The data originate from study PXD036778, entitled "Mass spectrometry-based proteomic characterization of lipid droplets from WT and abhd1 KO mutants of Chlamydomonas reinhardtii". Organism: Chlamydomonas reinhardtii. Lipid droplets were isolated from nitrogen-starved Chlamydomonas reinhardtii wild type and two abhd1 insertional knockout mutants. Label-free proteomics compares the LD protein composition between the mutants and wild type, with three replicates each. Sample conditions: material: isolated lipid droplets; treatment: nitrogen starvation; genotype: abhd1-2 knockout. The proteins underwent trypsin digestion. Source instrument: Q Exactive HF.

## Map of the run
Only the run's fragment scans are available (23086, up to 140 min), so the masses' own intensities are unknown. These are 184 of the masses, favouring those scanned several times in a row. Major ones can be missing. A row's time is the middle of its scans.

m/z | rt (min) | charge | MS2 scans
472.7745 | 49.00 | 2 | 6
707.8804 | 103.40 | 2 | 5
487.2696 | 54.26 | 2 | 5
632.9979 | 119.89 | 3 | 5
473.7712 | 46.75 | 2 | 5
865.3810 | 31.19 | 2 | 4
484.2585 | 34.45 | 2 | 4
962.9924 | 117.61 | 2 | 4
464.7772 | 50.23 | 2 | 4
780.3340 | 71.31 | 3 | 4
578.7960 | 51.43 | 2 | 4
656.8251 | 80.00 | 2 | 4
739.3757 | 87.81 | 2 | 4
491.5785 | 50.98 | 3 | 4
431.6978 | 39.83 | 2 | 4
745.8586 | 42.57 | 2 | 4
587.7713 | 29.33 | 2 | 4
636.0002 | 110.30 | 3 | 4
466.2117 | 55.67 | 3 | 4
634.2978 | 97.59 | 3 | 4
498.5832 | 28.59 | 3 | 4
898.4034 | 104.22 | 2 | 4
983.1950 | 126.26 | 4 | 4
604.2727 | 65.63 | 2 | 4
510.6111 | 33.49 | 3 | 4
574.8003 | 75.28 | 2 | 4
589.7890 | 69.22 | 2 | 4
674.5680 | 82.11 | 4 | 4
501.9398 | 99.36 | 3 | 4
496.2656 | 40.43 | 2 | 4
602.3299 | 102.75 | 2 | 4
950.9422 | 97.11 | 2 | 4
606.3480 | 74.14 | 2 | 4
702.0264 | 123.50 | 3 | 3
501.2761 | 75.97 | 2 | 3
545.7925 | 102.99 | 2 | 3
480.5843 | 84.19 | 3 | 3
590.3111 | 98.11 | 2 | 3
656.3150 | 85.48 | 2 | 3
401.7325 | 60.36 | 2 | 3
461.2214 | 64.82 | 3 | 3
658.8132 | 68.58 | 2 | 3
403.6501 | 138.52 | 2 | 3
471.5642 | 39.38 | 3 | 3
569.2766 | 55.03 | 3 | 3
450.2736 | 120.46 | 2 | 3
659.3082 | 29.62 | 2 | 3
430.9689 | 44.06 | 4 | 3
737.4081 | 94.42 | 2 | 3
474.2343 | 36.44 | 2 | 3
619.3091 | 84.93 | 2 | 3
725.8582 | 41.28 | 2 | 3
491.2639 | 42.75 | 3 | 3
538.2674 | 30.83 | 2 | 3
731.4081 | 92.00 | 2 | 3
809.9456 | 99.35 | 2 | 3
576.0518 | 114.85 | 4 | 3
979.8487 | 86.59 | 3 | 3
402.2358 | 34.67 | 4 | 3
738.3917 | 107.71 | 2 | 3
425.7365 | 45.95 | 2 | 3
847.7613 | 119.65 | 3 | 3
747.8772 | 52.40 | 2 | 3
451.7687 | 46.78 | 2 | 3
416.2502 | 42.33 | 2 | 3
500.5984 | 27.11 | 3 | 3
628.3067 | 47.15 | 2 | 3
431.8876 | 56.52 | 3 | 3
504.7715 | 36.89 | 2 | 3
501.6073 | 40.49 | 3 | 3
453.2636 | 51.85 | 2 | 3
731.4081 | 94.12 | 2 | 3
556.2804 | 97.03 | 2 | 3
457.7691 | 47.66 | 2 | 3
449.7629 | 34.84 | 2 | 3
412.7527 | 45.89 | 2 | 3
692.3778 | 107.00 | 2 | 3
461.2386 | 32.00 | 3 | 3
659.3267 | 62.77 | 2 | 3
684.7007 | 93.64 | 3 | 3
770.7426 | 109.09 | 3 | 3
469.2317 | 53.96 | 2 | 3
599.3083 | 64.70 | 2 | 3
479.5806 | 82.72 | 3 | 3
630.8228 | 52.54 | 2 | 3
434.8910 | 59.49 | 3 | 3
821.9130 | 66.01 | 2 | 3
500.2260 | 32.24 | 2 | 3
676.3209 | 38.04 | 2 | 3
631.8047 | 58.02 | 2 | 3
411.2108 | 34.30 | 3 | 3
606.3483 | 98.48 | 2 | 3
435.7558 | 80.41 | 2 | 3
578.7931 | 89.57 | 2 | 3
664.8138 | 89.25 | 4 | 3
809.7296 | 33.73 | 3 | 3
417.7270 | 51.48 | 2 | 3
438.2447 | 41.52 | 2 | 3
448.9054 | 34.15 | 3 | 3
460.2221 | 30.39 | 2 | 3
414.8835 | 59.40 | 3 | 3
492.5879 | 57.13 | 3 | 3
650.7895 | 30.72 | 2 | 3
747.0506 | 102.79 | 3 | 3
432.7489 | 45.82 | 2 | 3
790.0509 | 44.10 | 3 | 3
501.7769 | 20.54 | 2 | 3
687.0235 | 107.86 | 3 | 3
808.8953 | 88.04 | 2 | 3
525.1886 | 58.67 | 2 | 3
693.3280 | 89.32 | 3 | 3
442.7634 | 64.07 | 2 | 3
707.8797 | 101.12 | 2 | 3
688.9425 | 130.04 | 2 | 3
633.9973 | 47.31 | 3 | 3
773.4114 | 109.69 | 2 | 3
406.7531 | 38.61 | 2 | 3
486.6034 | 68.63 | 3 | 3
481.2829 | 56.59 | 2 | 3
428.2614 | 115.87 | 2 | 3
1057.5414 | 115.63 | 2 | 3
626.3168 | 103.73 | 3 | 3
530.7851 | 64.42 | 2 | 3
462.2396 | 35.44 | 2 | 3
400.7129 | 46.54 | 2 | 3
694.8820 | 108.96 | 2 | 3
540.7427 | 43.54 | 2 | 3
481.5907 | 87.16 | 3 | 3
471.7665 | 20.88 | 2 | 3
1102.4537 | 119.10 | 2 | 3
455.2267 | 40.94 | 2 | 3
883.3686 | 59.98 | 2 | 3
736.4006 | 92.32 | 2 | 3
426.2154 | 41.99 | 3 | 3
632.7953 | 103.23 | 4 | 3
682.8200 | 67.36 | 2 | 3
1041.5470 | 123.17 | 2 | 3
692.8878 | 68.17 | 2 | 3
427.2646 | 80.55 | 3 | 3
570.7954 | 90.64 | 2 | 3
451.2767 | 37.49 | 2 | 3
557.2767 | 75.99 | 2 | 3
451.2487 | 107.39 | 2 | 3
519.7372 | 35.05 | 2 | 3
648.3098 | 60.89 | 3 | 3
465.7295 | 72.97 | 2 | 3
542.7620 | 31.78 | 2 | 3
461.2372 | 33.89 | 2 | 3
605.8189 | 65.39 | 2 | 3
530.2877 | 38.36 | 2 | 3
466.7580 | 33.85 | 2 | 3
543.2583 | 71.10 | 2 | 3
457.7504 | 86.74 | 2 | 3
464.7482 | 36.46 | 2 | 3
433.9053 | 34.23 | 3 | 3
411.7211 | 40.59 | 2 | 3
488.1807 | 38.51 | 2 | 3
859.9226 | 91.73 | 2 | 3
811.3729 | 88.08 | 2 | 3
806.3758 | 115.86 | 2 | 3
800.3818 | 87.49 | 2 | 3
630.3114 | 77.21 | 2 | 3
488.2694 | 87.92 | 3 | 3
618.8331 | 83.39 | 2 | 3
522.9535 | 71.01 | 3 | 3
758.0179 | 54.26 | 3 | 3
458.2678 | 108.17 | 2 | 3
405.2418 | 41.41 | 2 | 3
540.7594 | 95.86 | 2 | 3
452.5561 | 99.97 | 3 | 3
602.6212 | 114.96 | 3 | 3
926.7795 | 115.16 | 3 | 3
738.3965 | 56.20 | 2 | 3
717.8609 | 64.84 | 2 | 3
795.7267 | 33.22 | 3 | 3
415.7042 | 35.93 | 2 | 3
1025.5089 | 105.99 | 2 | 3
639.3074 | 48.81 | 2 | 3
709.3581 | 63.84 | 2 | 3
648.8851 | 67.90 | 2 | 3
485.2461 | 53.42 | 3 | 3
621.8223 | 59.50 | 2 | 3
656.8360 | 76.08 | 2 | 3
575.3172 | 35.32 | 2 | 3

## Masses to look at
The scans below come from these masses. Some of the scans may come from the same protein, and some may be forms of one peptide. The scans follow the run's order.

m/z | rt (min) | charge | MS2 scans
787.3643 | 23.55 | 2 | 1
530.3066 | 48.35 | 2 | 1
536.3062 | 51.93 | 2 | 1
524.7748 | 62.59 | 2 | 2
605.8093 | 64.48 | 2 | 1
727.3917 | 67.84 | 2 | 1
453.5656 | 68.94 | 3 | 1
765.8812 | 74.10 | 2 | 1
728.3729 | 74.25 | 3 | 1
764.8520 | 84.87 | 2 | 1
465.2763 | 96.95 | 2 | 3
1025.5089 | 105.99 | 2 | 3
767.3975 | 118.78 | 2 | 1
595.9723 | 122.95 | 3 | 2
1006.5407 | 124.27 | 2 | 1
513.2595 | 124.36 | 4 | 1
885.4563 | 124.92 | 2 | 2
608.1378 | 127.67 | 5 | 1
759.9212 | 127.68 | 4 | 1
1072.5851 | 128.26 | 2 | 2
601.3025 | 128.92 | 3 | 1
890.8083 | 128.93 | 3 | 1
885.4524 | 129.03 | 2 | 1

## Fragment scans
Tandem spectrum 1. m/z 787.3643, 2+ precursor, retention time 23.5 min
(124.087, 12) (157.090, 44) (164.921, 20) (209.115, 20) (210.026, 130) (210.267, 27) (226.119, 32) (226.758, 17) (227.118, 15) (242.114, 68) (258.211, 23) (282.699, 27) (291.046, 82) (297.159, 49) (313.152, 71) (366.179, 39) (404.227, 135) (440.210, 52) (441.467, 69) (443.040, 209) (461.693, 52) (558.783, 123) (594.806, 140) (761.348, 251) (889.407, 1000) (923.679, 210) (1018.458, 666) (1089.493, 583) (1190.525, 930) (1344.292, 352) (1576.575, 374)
Leading candidate: SPGAATAEGAAGNDAASR - probable, 90%
Source protein: AB hydrolase-1 domain-containing protein (CHLRE_03g194650v5, A0A2K3DYJ2)
Marked peaks: 404.227 = y4 | 761.348 = y8 | 889.407 = y10 | 1018.458 = y11 | 1089.493 = y12 | 1190.525 = y13 | 242.114 = b3 | 313.152 = b4 | 366.179 = b5-H2O | 226.119 = internal-PGA

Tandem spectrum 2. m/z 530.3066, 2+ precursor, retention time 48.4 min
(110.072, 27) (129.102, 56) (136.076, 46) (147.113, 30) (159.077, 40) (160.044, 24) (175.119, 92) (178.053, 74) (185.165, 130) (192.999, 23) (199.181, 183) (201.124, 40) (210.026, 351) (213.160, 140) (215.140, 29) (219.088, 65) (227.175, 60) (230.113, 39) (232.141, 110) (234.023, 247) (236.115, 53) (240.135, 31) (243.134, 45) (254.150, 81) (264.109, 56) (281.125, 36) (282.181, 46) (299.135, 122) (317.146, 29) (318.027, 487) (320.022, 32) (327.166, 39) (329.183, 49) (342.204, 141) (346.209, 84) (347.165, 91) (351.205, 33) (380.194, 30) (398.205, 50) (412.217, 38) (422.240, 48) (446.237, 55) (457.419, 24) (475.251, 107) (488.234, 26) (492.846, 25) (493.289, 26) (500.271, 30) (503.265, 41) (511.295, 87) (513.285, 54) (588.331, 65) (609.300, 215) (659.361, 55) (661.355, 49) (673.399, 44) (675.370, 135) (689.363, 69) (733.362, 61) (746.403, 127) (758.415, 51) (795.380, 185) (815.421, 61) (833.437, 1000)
Leading candidate: LLSASLEQAK - confident, 99%
Source protein: Uncharacterized protein (CHLRE_09g405500v5, A0A2K3DF70)
Marked peaks: 147.113 = y1 | 346.209 = y3 | 475.251 = y4 | 588.331 = y5 | 675.370 = y6 | 746.403 = y7 | 833.437 = y8 | 227.175 = b2 | 129.102 = y1-H2O | 201.124 = y2-NH3 | 329.183 = y3-NH3 | 815.421 = y8-H2O | 199.181 = a2

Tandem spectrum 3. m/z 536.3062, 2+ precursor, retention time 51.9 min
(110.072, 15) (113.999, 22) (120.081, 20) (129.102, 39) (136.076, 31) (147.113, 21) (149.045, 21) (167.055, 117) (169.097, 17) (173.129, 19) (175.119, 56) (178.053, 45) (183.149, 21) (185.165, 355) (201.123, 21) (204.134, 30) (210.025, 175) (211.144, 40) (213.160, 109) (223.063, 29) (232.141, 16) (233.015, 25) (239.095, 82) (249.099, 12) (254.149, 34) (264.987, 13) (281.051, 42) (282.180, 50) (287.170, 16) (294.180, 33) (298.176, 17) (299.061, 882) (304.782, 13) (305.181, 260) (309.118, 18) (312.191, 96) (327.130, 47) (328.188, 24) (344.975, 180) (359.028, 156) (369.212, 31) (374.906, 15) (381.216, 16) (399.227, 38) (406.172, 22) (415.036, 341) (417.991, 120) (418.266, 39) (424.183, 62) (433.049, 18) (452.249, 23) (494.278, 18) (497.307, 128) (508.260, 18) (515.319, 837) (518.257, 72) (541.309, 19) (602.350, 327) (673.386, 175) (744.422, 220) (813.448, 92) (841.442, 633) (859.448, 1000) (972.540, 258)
Leading candidate: VLS[Formyl]AASPLTGK - probable, 90%
Source protein: Uncharacterized protein (CHLRE_09g405500v5, A0A2K3DF70)
Marked peaks: 147.113 = y1 | 204.134 = y2 | 305.181 = y3 | 418.266 = y4 | 515.319 = y5 | 602.350 = y6 | 673.386 = y7 | 744.422 = y8 | 859.448 = y9 | 972.540 = y10 | 213.160 = b2 | 328.188 = b3 | 399.227 = b4 | 129.102 = y1-H2O | 287.170 = y3-H2O | 497.307 = y5-H2O | 841.442 = y9-H2O | 381.216 = b4-H2O | 452.249 = b5-H2O | 185.165 = a2 | 183.149 = internal-PL-CO | 211.144 = internal-PL | 294.180 = internal-PLT-H2O | 298.176 = internal-SPL | 312.191 = internal-PLT | 369.212 = internal-ASPL

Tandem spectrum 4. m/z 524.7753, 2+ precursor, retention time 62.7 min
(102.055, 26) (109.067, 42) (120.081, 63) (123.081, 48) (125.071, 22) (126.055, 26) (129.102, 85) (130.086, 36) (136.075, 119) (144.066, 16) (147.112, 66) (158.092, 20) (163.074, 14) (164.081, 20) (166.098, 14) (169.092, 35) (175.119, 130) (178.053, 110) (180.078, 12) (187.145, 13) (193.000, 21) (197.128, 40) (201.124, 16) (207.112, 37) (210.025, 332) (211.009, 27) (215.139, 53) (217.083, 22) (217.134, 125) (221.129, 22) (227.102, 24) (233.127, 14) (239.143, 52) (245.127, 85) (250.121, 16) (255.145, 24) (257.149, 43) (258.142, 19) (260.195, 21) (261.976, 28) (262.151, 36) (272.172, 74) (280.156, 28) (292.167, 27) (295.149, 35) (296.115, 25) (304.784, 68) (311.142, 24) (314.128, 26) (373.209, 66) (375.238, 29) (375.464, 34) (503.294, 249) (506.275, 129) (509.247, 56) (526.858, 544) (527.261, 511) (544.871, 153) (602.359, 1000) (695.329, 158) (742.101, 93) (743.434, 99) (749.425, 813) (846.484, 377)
Leading candidate: SDPFVQISR - confident, 99%
Source protein: C2 domain-containing protein (CHLRE_03g170150v5, A0A2K3DX01)
Marked peaks: 175.119 = y1 | 262.151 = y2 | 375.238 = y3 | 503.294 = y4 | 602.359 = y5 | 749.425 = y6 | 846.484 = y7 | 158.092 = y1-NH3 | 245.127 = y2-NH3 | 201.124 = internal-IS | 120.081 = immonium F

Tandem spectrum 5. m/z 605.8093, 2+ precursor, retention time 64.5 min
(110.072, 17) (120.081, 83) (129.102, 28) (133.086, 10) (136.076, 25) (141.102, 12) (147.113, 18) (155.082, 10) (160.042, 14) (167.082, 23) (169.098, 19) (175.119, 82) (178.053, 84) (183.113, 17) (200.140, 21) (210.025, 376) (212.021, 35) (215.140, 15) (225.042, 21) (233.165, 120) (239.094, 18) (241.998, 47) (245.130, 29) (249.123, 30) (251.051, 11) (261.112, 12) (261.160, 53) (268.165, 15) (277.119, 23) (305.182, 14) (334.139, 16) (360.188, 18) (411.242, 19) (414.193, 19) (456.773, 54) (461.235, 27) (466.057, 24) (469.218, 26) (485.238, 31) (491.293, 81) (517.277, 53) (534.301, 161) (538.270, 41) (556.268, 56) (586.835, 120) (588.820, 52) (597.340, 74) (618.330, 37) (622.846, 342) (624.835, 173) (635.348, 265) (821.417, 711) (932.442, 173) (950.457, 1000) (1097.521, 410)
Leading candidate: IFEGETPYVR - confident, 99%
Source protein: RING-type domain-containing protein (CHLRE_10g453350v5, A0A2K3DBC3)
Marked peaks: 175.119 = y1 | 534.301 = y4 | 635.348 = y5 | 821.417 = y7 | 950.457 = y8 | 1097.521 = y9 | 261.160 = b2 | 517.277 = y4-NH3 | 618.330 = y5-NH3 | 932.442 = y8-H2O | 233.165 = a2 | 249.123 = internal-FE-CO | 277.119 = internal-FE | 334.139 = internal-FEG | 120.081 = immonium F | 136.076 = immonium Y

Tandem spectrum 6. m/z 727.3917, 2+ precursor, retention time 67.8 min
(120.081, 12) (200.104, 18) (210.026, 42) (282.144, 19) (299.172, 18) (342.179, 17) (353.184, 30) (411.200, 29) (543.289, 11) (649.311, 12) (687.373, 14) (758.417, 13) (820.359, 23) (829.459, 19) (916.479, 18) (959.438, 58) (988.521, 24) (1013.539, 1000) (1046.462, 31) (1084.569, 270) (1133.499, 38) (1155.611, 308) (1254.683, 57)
Leading candidate: QAVAAPSAAAAAIEGR - confident, 99%
Source protein: galactinol--sucrose galactosyltransferase (CHLRE_16g666334v5, A0A2K3CTW5)
Marked peaks: 687.373 = y7 | 758.417 = y8 | 829.459 = y9 | 916.479 = y10 | 1013.539 = y11 | 1084.569 = y12 | 1155.611 = y13 | 1254.683 = y14 | 200.104 = b2 | 299.172 = b3 | 282.144 = b3-NH3 | 353.184 = b4-NH3

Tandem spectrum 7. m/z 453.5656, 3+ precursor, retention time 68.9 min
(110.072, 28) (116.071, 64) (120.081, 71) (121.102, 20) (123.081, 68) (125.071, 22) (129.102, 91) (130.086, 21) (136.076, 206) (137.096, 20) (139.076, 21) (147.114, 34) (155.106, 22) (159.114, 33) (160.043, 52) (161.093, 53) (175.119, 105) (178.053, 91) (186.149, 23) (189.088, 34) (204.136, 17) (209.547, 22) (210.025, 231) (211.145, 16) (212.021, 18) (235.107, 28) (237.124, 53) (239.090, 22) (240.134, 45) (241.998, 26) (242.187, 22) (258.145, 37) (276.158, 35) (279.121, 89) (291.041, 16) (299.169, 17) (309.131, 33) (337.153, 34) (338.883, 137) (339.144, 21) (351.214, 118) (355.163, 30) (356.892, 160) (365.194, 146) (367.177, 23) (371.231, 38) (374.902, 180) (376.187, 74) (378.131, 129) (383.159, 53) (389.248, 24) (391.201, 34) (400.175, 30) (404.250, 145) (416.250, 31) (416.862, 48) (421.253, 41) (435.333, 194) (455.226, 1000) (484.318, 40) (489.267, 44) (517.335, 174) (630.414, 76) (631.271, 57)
Leading candidate: STYDDFIIKEK - confident, 99%
Source protein: non-specific serine/threonine protein kinase (CHLRE_05g232750v5, Q6UPR2)
Marked peaks: 147.114 = y1 | 276.158 = y2 | 404.250 = y3 | 517.335 = y4 | 630.414 = y5 | 389.248 = y6²⁺ | 189.088 = b2 | 129.102 = y1-H2O | 130.086 = y1-NH3 | 258.145 = y2-H2O | 161.093 = a2 | 120.081 = immonium F | 136.076 = immonium Y

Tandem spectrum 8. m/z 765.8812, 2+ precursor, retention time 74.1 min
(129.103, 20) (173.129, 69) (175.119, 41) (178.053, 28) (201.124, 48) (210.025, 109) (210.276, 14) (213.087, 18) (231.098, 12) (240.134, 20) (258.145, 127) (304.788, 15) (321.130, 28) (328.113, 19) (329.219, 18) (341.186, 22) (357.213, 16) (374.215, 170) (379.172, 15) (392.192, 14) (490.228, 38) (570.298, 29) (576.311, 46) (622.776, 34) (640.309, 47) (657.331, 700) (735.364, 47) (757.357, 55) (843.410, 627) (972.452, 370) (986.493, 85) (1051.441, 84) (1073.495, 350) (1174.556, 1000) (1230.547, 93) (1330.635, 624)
Leading candidate: TVGVTTEWPADAAGR - confident, 99%
Source protein: PBP domain-containing protein (CHLRE_15g635067v5, A0A2K3CWD5)
Marked peaks: 175.119 = y1 | 374.215 = y4 | 657.331 = y7 | 843.410 = y8 | 972.452 = y9 | 1073.495 = y10 | 1174.556 = y11 | 1330.635 = y13 | 201.124 = b2 | 258.145 = b3 | 357.213 = b4 | 640.309 = y7-NH3 | 240.134 = b3-H2O | 173.129 = a2 | 329.219 = a4 | 213.087 = internal-TE-H2O | 231.098 = internal-TE

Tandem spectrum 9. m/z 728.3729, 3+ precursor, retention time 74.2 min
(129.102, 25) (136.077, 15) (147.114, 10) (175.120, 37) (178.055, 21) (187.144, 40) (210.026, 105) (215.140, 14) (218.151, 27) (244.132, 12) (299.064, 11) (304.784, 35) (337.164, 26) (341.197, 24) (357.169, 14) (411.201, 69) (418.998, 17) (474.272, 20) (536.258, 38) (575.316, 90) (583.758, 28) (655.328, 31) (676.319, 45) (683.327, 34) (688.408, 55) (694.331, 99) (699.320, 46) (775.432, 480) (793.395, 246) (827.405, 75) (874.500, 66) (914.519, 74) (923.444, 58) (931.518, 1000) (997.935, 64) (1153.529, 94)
Leading candidate: AQHAGASAVESSGVGVSITEAVR - confident, 99%
Source protein: galactinol--sucrose galactosyltransferase (CHLRE_16g666334v5, A0A2K3CTW5)
Marked peaks: 175.120 = y1 | 474.272 = y4 | 575.316 = y5 | 688.408 = y6 | 775.432 = y7 | 874.500 = y8 | 931.518 = y9 | 337.164 = b3 | 536.258 = b6 | 694.331 = b8 | 793.395 = b9 | 1153.529 = b13 | 676.319 = b8-H2O | 187.144 = internal-IT-CO | 215.140 = internal-IT | 244.132 = internal-SGV

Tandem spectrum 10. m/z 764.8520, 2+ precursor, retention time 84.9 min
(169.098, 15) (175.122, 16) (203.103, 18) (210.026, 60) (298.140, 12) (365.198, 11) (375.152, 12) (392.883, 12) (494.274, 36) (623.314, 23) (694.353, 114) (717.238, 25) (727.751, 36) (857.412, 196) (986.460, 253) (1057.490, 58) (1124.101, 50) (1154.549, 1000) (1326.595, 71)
Leading candidate: TTGDPAEYAETFAR - confident, 99%
Source protein: RING-type domain-containing protein (CHLRE_10g453350v5, A0A2K3DBC3)
Marked peaks: 175.122 = y1 | 494.274 = y4 | 623.314 = y5 | 694.353 = y6 | 857.412 = y7 | 986.460 = y8 | 1057.490 = y9 | 1154.549 = y10 | 1326.595 = y12 | 203.103 = b2 | 375.152 = b4 | 169.098 = internal-PA | 298.140 = internal-PAE

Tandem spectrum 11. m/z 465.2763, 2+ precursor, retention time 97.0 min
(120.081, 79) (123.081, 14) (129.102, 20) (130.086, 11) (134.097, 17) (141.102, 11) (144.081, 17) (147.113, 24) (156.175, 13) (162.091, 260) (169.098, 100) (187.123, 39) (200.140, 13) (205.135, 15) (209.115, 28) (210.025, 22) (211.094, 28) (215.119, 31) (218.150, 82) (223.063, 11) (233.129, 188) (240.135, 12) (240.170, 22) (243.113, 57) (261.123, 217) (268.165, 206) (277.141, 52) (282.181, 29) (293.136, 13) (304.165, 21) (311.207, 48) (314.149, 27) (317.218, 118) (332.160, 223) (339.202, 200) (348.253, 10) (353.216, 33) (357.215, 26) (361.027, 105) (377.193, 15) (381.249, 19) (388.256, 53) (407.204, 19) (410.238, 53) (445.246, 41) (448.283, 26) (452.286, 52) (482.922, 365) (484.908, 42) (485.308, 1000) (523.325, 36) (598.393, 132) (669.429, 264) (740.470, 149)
Leading candidate: [Acetyl]-FAAIPAVAK - probable, 85% or something else - unlikely, 15%
Source protein: Uncharacterized protein (CHLRE_09g405500v5, A0A2K3DF70)
Marked peaks: 147.113 = y1 | 218.150 = y2 | 317.218 = y3 | 388.256 = y4 | 485.308 = y5 | 598.393 = y6 | 669.429 = y7 | 740.470 = y8 | 261.123 = b2 | 332.160 = b3 | 445.246 = b4 | 129.102 = y1-H2O | 130.086 = y1-NH3 | 200.140 = y2-H2O | 243.113 = b2-H2O | 314.149 = b3-H2O | 162.091 = a1 | 233.129 = a2 | 304.165 = a3 | 141.102 = internal-PA-CO | 169.098 = internal-PA | 268.165 = internal-PAV | 282.181 = internal-AIP | 339.202 = internal-PAVA | 353.216 = internal-AAIP | 381.249 = internal-IPAV | 120.081 = immonium F

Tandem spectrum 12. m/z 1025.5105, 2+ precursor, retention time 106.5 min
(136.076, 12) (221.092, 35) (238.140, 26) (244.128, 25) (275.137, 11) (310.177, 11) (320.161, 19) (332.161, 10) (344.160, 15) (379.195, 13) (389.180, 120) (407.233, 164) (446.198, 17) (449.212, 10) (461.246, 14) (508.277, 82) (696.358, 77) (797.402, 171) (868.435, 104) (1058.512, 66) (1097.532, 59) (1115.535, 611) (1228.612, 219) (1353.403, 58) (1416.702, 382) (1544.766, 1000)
Leading candidate: YGVSVGASTLGW[Trp->Kynurenin]ATSTTPYK - probable, 90%
Source protein: Uncharacterized protein (CHLRE_09g405500v5, A0A2K3DF70)
Marked peaks: 310.177 = y2 | 407.233 = y3 | 508.277 = y4 | 696.358 = y6 | 797.402 = y7 | 868.435 = y8 | 1058.512 = y9 | 1115.535 = y10 | 1228.612 = y11 | 1416.702 = y13 | 1544.766 = y15 | 221.092 = b2 | 320.161 = b3 | 1097.532 = y10-H2O | 389.180 = b4-H2O | 244.128 = internal-GVS | 136.076 = immonium Y

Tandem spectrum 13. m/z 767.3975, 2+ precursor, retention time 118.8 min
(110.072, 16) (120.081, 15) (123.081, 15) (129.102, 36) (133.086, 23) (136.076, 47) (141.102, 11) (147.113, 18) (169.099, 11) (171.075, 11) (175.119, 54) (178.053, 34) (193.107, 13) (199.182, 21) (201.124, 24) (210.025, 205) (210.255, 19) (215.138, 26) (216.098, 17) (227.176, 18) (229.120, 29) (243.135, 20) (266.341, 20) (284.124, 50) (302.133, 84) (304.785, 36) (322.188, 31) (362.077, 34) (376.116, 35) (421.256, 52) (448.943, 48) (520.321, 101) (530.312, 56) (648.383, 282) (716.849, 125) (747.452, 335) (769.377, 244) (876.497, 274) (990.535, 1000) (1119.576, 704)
Leading candidate: VSDLENEVQVVFR - confident, 99%
Source protein: galactinol--sucrose galactosyltransferase (CHLRE_16g666334v5, A0A2K3CTW5)
Marked peaks: 175.119 = y1 | 322.188 = y2 | 421.256 = y3 | 520.321 = y4 | 648.383 = y5 | 747.452 = y6 | 876.497 = y7 | 990.535 = y8 | 1119.576 = y9 | 302.133 = b3 | 169.099 = b2-H2O | 284.124 = b3-H2O | 201.124 = internal-DL-CO | 215.138 = internal-LE-CO | 229.120 = internal-DL | 243.135 = internal-LE | 120.081 = immonium F

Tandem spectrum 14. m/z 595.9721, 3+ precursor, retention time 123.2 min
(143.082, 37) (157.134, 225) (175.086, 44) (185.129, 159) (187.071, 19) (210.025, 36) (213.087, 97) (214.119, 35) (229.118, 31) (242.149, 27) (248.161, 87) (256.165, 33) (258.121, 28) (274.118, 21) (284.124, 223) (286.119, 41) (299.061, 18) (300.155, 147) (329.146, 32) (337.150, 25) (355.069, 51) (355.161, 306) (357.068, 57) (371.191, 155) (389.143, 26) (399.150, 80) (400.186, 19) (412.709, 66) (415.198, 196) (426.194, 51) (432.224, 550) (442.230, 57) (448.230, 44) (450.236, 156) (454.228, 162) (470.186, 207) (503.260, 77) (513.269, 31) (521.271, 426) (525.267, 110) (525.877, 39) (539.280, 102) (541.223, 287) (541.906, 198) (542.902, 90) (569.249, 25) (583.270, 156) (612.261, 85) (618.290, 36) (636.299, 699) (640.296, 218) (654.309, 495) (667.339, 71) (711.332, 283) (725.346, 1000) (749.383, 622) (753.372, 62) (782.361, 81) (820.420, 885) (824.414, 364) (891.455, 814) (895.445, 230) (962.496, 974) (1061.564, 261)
Leading candidate: ALADPDAAVAAALDAW[Oxidation]TK - likely, 75% or something else - unlikely, 25%
Source protein: Uncharacterized protein (CHLRE_09g405500v5, A0A2K3DF70), if the peptide is right
Marked peaks: 248.161 = y2 | 450.236 = y3 | 521.271 = y4 | 636.299 = y5 | 749.383 = y6 | 820.420 = y7 | 891.455 = y8 | 962.496 = y9 | 1061.564 = y10 | 185.129 = b2 | 256.165 = b3 | 371.191 = b4 | 583.270 = b6 | 654.309 = b7 | 725.346 = b8 | 824.414 = b9 | 895.445 = b10 | 432.224 = y3-H2O | 503.260 = y4-H2O | 618.290 = y5-H2O | 157.134 = a2 | 143.082 = internal-AA | 187.071 = internal-AD | 213.087 = internal-DP | 214.119 = internal-AAA | 229.118 = internal-LD | 242.149 = internal-AAV | 274.118 = internal-AW[Oxidation] | 284.124 = internal-ADP | 300.155 = internal-LAD | 355.161 = internal-PDAA | 389.143 = internal-DAW[Oxidation] | 399.150 = internal-ADPD | 454.228 = internal-PDAAV | 525.267 = internal-PDAAVA

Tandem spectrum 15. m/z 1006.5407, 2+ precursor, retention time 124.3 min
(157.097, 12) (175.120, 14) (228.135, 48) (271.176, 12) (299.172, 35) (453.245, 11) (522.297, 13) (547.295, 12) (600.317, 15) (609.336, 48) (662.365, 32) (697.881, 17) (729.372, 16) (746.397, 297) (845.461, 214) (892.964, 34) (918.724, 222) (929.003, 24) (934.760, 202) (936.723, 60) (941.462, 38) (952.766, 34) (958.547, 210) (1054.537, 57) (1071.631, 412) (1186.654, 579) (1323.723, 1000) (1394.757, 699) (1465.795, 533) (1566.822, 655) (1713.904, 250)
Leading candidate: GVAAFTAAHDLLVHSALYR - confident, 99%
Source protein: Uncharacterized protein (CHLRE_09g405500v5, A0A2K3DF70)
Marked peaks: 175.120 = y1 | 522.297 = y4 | 609.336 = y5 | 746.397 = y6 | 845.461 = y7 | 958.547 = y8 | 1071.631 = y9 | 1186.654 = y10 | 1323.723 = y11 | 662.365 = y11²⁺ | 1394.757 = y12 | 697.881 = y12²⁺ | 1465.795 = y13 | 1566.822 = y14 | 1713.904 = y15 | 892.964 = y16²⁺ | 157.097 = b2 | 228.135 = b3 | 299.172 = b4 | 547.295 = b6 | 941.462 = b10 | 1054.537 = b11 | 729.372 = y6-NH3 | 600.317 = b7-H2O | 271.176 = a4

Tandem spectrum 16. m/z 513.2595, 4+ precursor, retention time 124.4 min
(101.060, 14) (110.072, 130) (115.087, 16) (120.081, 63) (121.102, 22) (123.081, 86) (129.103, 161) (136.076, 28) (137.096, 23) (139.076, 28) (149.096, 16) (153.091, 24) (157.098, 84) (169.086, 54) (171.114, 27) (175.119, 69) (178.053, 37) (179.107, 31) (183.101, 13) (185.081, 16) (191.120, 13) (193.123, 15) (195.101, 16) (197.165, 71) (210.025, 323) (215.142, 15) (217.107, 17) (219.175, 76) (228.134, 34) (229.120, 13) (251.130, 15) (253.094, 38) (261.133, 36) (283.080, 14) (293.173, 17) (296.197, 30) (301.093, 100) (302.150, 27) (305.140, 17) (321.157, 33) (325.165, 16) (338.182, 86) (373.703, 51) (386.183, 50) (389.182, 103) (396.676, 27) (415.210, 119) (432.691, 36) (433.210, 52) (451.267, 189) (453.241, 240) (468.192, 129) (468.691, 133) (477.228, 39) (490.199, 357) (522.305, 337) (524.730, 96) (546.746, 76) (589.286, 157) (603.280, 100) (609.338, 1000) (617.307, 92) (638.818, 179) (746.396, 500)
Relative to scan 15, the neutral mass is about 37.94 Da heavier. Recurring here: scan 15's b2, b3, y1, y4, y5 and y6.
Leading candidate: GVAAFTAAHDLLVHSALYR + a calcium ion in place of two protons (+37.947 Da) (site open) - probable, 90%
Source protein: Uncharacterized protein (CHLRE_09g405500v5, A0A2K3DF70)
Marked peaks: 175.119 = y1 | 338.182 = y2 | 451.267 = y3 | 522.305 = y4 | 609.338 = y5 | 746.396 = y6 | 373.703 = y6²⁺ | 157.098 = b2 | 228.134 = b3 | 490.199 = b10²⁺ | 546.746 = b11²⁺ | 603.280 = b12²⁺ | 321.157 = y2-NH3 | 129.103 = a2 | 171.114 = internal-VA | 110.072 = immonium H | 120.081 = immonium F | 136.076 = immonium Y

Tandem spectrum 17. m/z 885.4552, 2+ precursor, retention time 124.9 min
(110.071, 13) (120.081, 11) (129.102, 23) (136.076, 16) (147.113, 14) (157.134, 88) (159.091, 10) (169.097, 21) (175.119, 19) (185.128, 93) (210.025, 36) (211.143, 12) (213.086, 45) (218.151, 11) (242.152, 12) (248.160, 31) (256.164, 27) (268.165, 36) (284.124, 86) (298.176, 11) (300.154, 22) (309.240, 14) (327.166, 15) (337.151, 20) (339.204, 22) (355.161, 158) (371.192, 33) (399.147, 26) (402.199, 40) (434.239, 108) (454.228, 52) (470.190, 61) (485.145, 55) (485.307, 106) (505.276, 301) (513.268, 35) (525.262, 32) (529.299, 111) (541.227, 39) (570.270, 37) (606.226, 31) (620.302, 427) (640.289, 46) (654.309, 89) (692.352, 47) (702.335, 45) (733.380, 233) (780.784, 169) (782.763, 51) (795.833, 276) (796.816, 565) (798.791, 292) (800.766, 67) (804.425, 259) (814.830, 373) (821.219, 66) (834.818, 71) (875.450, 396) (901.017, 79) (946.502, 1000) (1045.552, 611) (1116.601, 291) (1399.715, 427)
Leading candidate: ALADPDAAVAAALDAWTK - confident, 99%
Source protein: Uncharacterized protein (CHLRE_09g405500v5, A0A2K3DF70)
Marked peaks: 147.113 = y1 | 248.160 = y2 | 434.239 = y3 | 505.276 = y4 | 620.302 = y5 | 733.380 = y6 | 804.425 = y7 | 875.450 = y8 | 946.502 = y9 | 1045.552 = y10 | 1116.601 = y11 | 1399.715 = y14 | 185.128 = b2 | 256.164 = b3 | 371.192 = b4 | 654.309 = b7 | 129.102 = y1-H2O | 157.134 = a2 | 213.086 = internal-DP | 284.124 = internal-ADP | 300.154 = internal-LAD | 355.161 = internal-PDAA | 454.228 = internal-PDAAV | 525.262 = internal-PDAAVA | 159.091 = immonium W

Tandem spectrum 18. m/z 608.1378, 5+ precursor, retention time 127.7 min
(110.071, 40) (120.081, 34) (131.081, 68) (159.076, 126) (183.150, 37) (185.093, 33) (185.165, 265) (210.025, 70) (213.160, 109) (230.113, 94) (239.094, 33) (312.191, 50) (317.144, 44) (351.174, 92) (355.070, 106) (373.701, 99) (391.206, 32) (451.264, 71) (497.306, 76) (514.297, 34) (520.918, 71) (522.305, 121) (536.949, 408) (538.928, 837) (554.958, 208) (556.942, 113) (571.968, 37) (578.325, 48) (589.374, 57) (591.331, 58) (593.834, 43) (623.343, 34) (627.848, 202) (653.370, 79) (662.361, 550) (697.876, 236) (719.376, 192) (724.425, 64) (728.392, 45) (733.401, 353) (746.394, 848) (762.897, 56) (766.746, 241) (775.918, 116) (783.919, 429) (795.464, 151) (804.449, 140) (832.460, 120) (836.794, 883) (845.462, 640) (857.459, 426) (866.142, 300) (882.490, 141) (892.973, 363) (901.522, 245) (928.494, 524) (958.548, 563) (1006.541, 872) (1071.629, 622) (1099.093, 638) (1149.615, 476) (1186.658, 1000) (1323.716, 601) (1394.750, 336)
Compared with scan 15, the neutral mass is about 1024.59 Da heavier. Shared peaks include that scan's y8, y9, y10, y11, y11²⁺, y12, y12²⁺ and y16²⁺.
Leading candidate: VLSAASPLTGKGVAAFTAAHDLLVHSALYR - confident, 99%
Source protein: Uncharacterized protein (CHLRE_09g405500v5, A0A2K3DF70)
Marked peaks: 451.264 = y3 | 522.305 = y4 | 746.394 = y6 | 373.701 = y6²⁺ | 845.462 = y7 | 958.548 = y8 | 1071.629 = y9 | 1186.658 = y10 | 593.834 = y10²⁺ | 1323.716 = y11 | 662.361 = y11²⁺ | 1394.750 = y12 | 697.876 = y12²⁺ | 733.401 = y13²⁺ | 783.919 = y14²⁺ | 857.459 = y15²⁺ | 571.968 = y15³⁺ | 892.973 = y16²⁺ | 928.494 = y17²⁺ | 1006.541 = y19²⁺ | 1099.093 = y21²⁺ | 1149.615 = y22²⁺ | 766.746 = y22³⁺ | 804.449 = y23³⁺ | 836.794 = y24³⁺ | 213.160 = b2 | 591.331 = y5-H2O | 728.392 = y6-H2O | 653.370 = b15-H2O²⁺ | 185.165 = a2 | 131.081 = internal-SA-CO | 159.076 = internal-SA | 185.093 = internal-SP | 230.113 = internal-SAA | 312.191 = internal-PLT | 317.144 = internal-SAAS | 497.306 = internal-PLTGK | 110.071 = immonium H | 120.081 = immonium F

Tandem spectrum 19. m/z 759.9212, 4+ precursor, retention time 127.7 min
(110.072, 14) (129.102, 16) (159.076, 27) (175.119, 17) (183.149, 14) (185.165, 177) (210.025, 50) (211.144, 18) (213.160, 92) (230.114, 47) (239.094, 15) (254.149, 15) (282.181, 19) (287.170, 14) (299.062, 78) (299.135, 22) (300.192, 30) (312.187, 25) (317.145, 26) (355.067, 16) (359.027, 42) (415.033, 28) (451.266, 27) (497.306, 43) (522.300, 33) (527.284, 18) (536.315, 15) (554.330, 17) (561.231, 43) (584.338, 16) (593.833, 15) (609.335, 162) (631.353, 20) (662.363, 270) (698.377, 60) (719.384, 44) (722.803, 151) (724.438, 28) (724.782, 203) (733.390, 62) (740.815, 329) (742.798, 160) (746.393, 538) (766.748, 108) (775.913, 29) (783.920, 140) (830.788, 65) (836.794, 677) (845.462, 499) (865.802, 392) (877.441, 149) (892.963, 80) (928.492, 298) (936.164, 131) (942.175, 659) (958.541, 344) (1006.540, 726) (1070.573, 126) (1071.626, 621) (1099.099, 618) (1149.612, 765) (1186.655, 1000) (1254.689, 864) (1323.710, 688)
The same neutral mass as scan 18, at another charge and at about the same time. Recurring here: that scan's y14²⁺, y16²⁺, y17²⁺, y19²⁺, y21²⁺, y22²⁺, y22³⁺ and y24³⁺.
Leading candidate: VLSAASPLTGKGVAAFTAAHDLLVHSALYR - confident, 99%
Source protein: Uncharacterized protein (CHLRE_09g405500v5, A0A2K3DF70)
Marked peaks: 175.119 = y1 | 451.266 = y3 | 522.300 = y4 | 609.335 = y5 | 746.393 = y6 | 845.462 = y7 | 958.541 = y8 | 1071.626 = y9 | 536.315 = y9²⁺ | 1186.655 = y10 | 593.833 = y10²⁺ | 1323.710 = y11 | 662.363 = y11²⁺ | 733.390 = y13²⁺ | 783.920 = y14²⁺ | 892.963 = y16²⁺ | 928.492 = y17²⁺ | 1006.540 = y19²⁺ | 1070.573 = y20²⁺ | 1099.099 = y21²⁺ | 1149.612 = y22²⁺ | 766.748 = y22³⁺ | 1254.689 = y24²⁺ | 836.794 = y24³⁺ | 865.802 = y25³⁺ | 942.175 = y28³⁺ | 213.160 = b2 | 300.192 = b3 | 282.181 = b3-H2O | 185.165 = a2 | 159.076 = internal-SA | 183.149 = internal-PL-CO | 211.144 = internal-PL | 230.114 = internal-SAA | 287.170 = internal-TGK | 317.145 = internal-SAAS | 497.306 = internal-PLTGK | 554.330 = internal-PLTGKG | 110.072 = immonium H

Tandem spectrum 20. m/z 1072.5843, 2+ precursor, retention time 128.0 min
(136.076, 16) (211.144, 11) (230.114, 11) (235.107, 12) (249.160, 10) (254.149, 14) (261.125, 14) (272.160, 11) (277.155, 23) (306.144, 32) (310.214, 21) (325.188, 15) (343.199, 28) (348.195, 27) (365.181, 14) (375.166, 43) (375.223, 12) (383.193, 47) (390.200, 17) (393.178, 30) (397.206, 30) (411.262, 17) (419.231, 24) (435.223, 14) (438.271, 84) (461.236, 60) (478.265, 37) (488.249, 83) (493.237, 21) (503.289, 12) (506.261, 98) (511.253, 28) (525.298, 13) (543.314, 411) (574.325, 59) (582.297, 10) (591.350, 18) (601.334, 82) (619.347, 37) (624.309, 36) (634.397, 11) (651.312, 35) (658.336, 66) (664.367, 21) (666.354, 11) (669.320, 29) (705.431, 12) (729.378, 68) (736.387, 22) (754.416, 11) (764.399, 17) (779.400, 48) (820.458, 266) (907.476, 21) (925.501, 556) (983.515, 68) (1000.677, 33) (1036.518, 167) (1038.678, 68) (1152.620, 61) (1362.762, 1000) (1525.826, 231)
Leading candidate: LSAAYLYPLVQPVADPALDK - confident, 99%
Source protein: Uncharacterized protein (CHLRE_09g405500v5, A0A2K3DF70)
Marked peaks: 375.223 = y3 | 543.314 = y5 | 658.336 = y6 | 729.378 = y7 | 925.501 = y9 | 1152.620 = y11 | 1362.762 = y13 | 1525.826 = y14 | 272.160 = b3 | 343.199 = b4 | 506.261 = b5 | 619.347 = b6 | 525.298 = y5-H2O | 754.416 = y14-H2O²⁺ | 254.149 = b3-H2O | 325.188 = b4-H2O | 488.249 = b5-H2O | 601.334 = b6-H2O | 764.399 = b7-H2O | 478.265 = a5 | 591.350 = a6 | 211.144 = internal-PL | 230.114 = internal-SAA | 235.107 = internal-AY | 249.160 = internal-YL-CO | 261.125 = internal-YP | 277.155 = internal-YL | 306.144 = internal-AAY | 310.214 = internal-PLV | 348.195 = internal-AYL | 383.193 = internal-PVAD | 393.178 = internal-SAAY | 397.206 = internal-DPAL | 419.231 = internal-AAYL | 438.271 = internal-PLVQ | 511.253 = internal-AYLY | 634.397 = internal-PLVQPV | 136.076 = immonium Y

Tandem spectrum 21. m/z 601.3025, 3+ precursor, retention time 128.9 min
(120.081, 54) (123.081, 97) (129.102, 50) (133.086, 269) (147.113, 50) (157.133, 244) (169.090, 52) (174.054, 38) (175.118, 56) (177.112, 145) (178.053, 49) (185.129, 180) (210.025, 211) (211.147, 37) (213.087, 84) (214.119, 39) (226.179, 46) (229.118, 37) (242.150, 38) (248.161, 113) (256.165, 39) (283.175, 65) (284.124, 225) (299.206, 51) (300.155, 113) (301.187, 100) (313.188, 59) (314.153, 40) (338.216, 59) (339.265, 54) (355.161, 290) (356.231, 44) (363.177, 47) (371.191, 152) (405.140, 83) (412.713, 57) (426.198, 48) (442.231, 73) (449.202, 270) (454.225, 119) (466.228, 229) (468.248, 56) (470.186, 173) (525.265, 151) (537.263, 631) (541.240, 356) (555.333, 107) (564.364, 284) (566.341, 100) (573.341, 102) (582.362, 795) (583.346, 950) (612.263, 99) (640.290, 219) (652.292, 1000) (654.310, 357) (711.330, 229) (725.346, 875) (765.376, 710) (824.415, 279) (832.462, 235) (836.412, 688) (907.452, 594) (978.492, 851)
Relative to scan 17, this peptide measures about 31.99 Da heavier. Recurring here: that scan's b2, b3, b4, b7, y1 and y2. Moved by the same mass: scan 17's y3 to 466.228, y4 to 537.263, y5 to 652.292, y6 to 765.376, y7 to 836.412.
Leading candidate: ALADPDAAVAAALDAW[Dioxidation]TK - probable, 90%
Source protein: Uncharacterized protein (CHLRE_09g405500v5, A0A2K3DF70)
Marked peaks: 147.113 = y1 | 248.161 = y2 | 466.228 = y3 | 537.263 = y4 | 652.292 = y5 | 765.376 = y6 | 836.412 = y7 | 907.452 = y8 | 454.225 = y8²⁺ | 978.492 = y9 | 185.129 = b2 | 256.165 = b3 | 371.191 = b4 | 468.248 = b5 | 654.310 = b7 | 725.346 = b8 | 824.415 = b9 | 129.102 = y1-H2O | 449.202 = y3-NH3 | 157.133 = a2 | 213.087 = internal-DP | 214.119 = internal-AAA | 229.118 = internal-LD | 242.150 = internal-AAV | 284.124 = internal-ADP | 300.155 = internal-LAD | 313.188 = internal-AAVA | 355.161 = internal-PDAA | 405.140 = internal-DAW[Dioxidation] | 525.265 = internal-PDAAVA

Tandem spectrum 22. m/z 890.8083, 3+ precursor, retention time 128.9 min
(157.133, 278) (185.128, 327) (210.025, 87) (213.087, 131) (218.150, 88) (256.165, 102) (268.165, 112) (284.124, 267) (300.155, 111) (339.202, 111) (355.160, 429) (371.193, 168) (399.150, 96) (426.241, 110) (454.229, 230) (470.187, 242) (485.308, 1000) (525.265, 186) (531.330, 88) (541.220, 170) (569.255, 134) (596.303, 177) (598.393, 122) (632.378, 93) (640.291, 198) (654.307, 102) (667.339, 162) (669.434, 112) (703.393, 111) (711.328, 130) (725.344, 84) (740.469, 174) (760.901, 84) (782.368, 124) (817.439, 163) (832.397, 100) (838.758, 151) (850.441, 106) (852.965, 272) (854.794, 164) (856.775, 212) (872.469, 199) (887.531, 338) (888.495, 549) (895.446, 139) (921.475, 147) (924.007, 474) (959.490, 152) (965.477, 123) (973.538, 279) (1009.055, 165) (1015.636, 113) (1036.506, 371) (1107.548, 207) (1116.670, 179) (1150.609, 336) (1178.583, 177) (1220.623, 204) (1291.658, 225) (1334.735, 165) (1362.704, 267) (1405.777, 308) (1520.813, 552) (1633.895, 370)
Against scan 21, this peptide measures about 868.52 Da heavier. Shared peaks include scan 21's b2, b3, b4, b7 and b8. Shifted by that mass: that scan's y1 to 1015.636 (y10 here), y2 to 1116.670 (y11 here), y3 to 1334.735 (y12 here), y4 to 1405.777 (y13 here), y5 to 1520.813 (y14 here).
Leading candidate: ALADPDAAVAAALDAW[Dioxidation]TKFAAIPAVAK - probable, 90%
Source protein: Uncharacterized protein (CHLRE_09g405500v5, A0A2K3DF70)
Marked peaks: 218.150 = y2 | 485.308 = y5 | 598.393 = y6 | 669.434 = y7 | 740.469 = y8 | 887.531 = y9 | 1015.636 = y10 | 1116.670 = y11 | 1334.735 = y12 | 1405.777 = y13 | 703.393 = y13²⁺ | 1520.813 = y14 | 760.901 = y14²⁺ | 1633.895 = y15 | 817.439 = y15²⁺ | 852.965 = y16²⁺ | 888.495 = y17²⁺ | 924.007 = y18²⁺ | 973.538 = y19²⁺ | 1009.055 = y20²⁺ | 185.128 = b2 | 256.165 = b3 | 371.193 = b4 | 654.307 = b7 | 725.344 = b8 | 895.446 = b10 | 1150.609 = b13 | 1291.658 = y26-NH3²⁺ | 157.133 = a2 | 213.087 = internal-DP | 268.165 = internal-PAV | 284.124 = internal-ADP | 300.155 = internal-LAD | 339.202 = internal-PAVA | 355.160 = internal-PDAA | 399.150 = internal-ADPD | 454.229 = internal-PDAAV | 525.265 = internal-PDAAVA

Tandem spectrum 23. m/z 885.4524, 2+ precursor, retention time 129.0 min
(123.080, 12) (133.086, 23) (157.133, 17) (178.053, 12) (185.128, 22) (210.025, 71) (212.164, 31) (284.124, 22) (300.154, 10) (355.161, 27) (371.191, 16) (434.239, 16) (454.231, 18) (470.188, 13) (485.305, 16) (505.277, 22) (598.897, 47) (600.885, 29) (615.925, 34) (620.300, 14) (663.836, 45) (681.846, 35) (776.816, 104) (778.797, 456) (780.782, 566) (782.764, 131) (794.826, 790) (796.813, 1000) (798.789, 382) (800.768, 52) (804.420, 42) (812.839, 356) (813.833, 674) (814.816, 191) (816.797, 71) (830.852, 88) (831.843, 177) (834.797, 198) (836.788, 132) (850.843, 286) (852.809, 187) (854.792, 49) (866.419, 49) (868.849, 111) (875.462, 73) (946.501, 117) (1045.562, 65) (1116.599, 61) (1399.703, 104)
Same precursor as scan 17, but 4 min later. Shared peaks include that scan's y4, y5, y7, y8, y9, y10, y11 and y14.
Leading candidate: ALADPDAAVAAALDAWTK - probable, 90%
Source protein: Uncharacterized protein (CHLRE_09g405500v5, A0A2K3DF70)
Marked peaks: 434.239 = y3 | 505.277 = y4 | 620.300 = y5 | 804.420 = y7 | 875.462 = y8 | 946.501 = y9 | 1045.562 = y10 | 1116.599 = y11 | 1399.703 = y14 | 185.128 = b2 | 371.191 = b4 | 157.133 = a2

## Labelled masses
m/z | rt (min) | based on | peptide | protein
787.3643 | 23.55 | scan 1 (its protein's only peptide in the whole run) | SPGAATAEGAAGNDAASR | AB hydrolase-1 domain-containing protein (A0A2K3DYJ2) (rests on one peptide)
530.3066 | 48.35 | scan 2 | LLSASLEQAK | Uncharacterized protein (A0A2K3DF70)
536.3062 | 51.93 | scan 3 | VLS[Formyl]AASPLTGK | Uncharacterized protein (A0A2K3DF70)
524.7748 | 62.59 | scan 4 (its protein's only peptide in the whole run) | SDPFVQISR | C2 domain-containing protein (A0A2K3DX01) (rests on one peptide)
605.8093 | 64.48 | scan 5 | IFEGETPYVR | RING-type domain-containing protein (A0A2K3DBC3)
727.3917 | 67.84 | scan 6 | QAVAAPSAAAAAIEGR | galactinol--sucrose galactosyltransferase (A0A2K3CTW5)
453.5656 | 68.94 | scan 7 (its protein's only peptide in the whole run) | STYDDFIIKEK | non-specific serine/threonine protein kinase (Q6UPR2) (rests on one peptide)
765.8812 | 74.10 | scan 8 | TVGVTTEWPADAAGR | PBP domain-containing protein (A0A2K3CWD5)
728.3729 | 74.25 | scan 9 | AQHAGASAVESSGVGVSITEAVR | galactinol--sucrose galactosyltransferase (A0A2K3CTW5)
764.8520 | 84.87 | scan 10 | TTGDPAEYAETFAR | RING-type domain-containing protein (A0A2K3DBC3)
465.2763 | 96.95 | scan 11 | [Acetyl]-FAAIPAVAK | Uncharacterized protein (A0A2K3DF70)
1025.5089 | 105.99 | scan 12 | YGVSVGASTLGW[Trp->Kynurenin]ATSTTPYK | Uncharacterized protein (A0A2K3DF70)
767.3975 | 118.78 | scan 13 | VSDLENEVQVVFR | galactinol--sucrose galactosyltransferase (A0A2K3CTW5)
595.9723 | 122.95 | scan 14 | ALADPDAAVAAALDAW[Oxidation]TK (uncertain) | Uncharacterized protein (A0A2K3DF70), if the peptide is right
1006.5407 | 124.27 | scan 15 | GVAAFTAAHDLLVHSALYR | Uncharacterized protein (A0A2K3DF70)
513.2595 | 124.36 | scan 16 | GVAAFTAAHDLLVHSALYR with a calcium ion in place of two protons (+37.947 Da) (unlocalised) | Uncharacterized protein (A0A2K3DF70)
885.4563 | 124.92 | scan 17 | ALADPDAAVAAALDAWTK | Uncharacterized protein (A0A2K3DF70)
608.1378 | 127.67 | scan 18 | VLSAASPLTGKGVAAFTAAHDLLVHSALYR | Uncharacterized protein (A0A2K3DF70)
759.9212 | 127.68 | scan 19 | VLSAASPLTGKGVAAFTAAHDLLVHSALYR | Uncharacterized protein (A0A2K3DF70)
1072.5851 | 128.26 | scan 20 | LSAAYLYPLVQPVADPALDK | Uncharacterized protein (A0A2K3DF70)
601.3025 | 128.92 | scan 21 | ALADPDAAVAAALDAW[Dioxidation]TK | Uncharacterized protein (A0A2K3DF70)
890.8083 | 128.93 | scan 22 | ALADPDAAVAAALDAW[Dioxidation]TKFAAIPAVAK | Uncharacterized protein (A0A2K3DF70)
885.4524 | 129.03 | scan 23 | ALADPDAAVAAALDAWTK | Uncharacterized protein (A0A2K3DF70)

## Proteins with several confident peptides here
- Scans 2, 3, 11, 12, 15, 16, 17, 18, 19, 20, 21, 22 and 23: 9 peptides of Uncharacterized protein (CHLRE_09g405500v5, A0A2K3DF70). These scans cover residues 140-246 of its 255 residues. Scan 14 may belong here too.
- Scans 5 and 10: 2 peptides of RING-type domain-containing protein (CHLRE_10g453350v5, A0A2K3DBC3). These scans cover residues 63-72 and 95-108 of its 715 residues.
- Scans 6, 9 and 13: 3 peptides of galactinol--sucrose galactosyltransferase (CHLRE_16g666334v5, A0A2K3CTW5). These scans cover residues 92-107, 504-526 and 1169-1181 of its 1184 residues.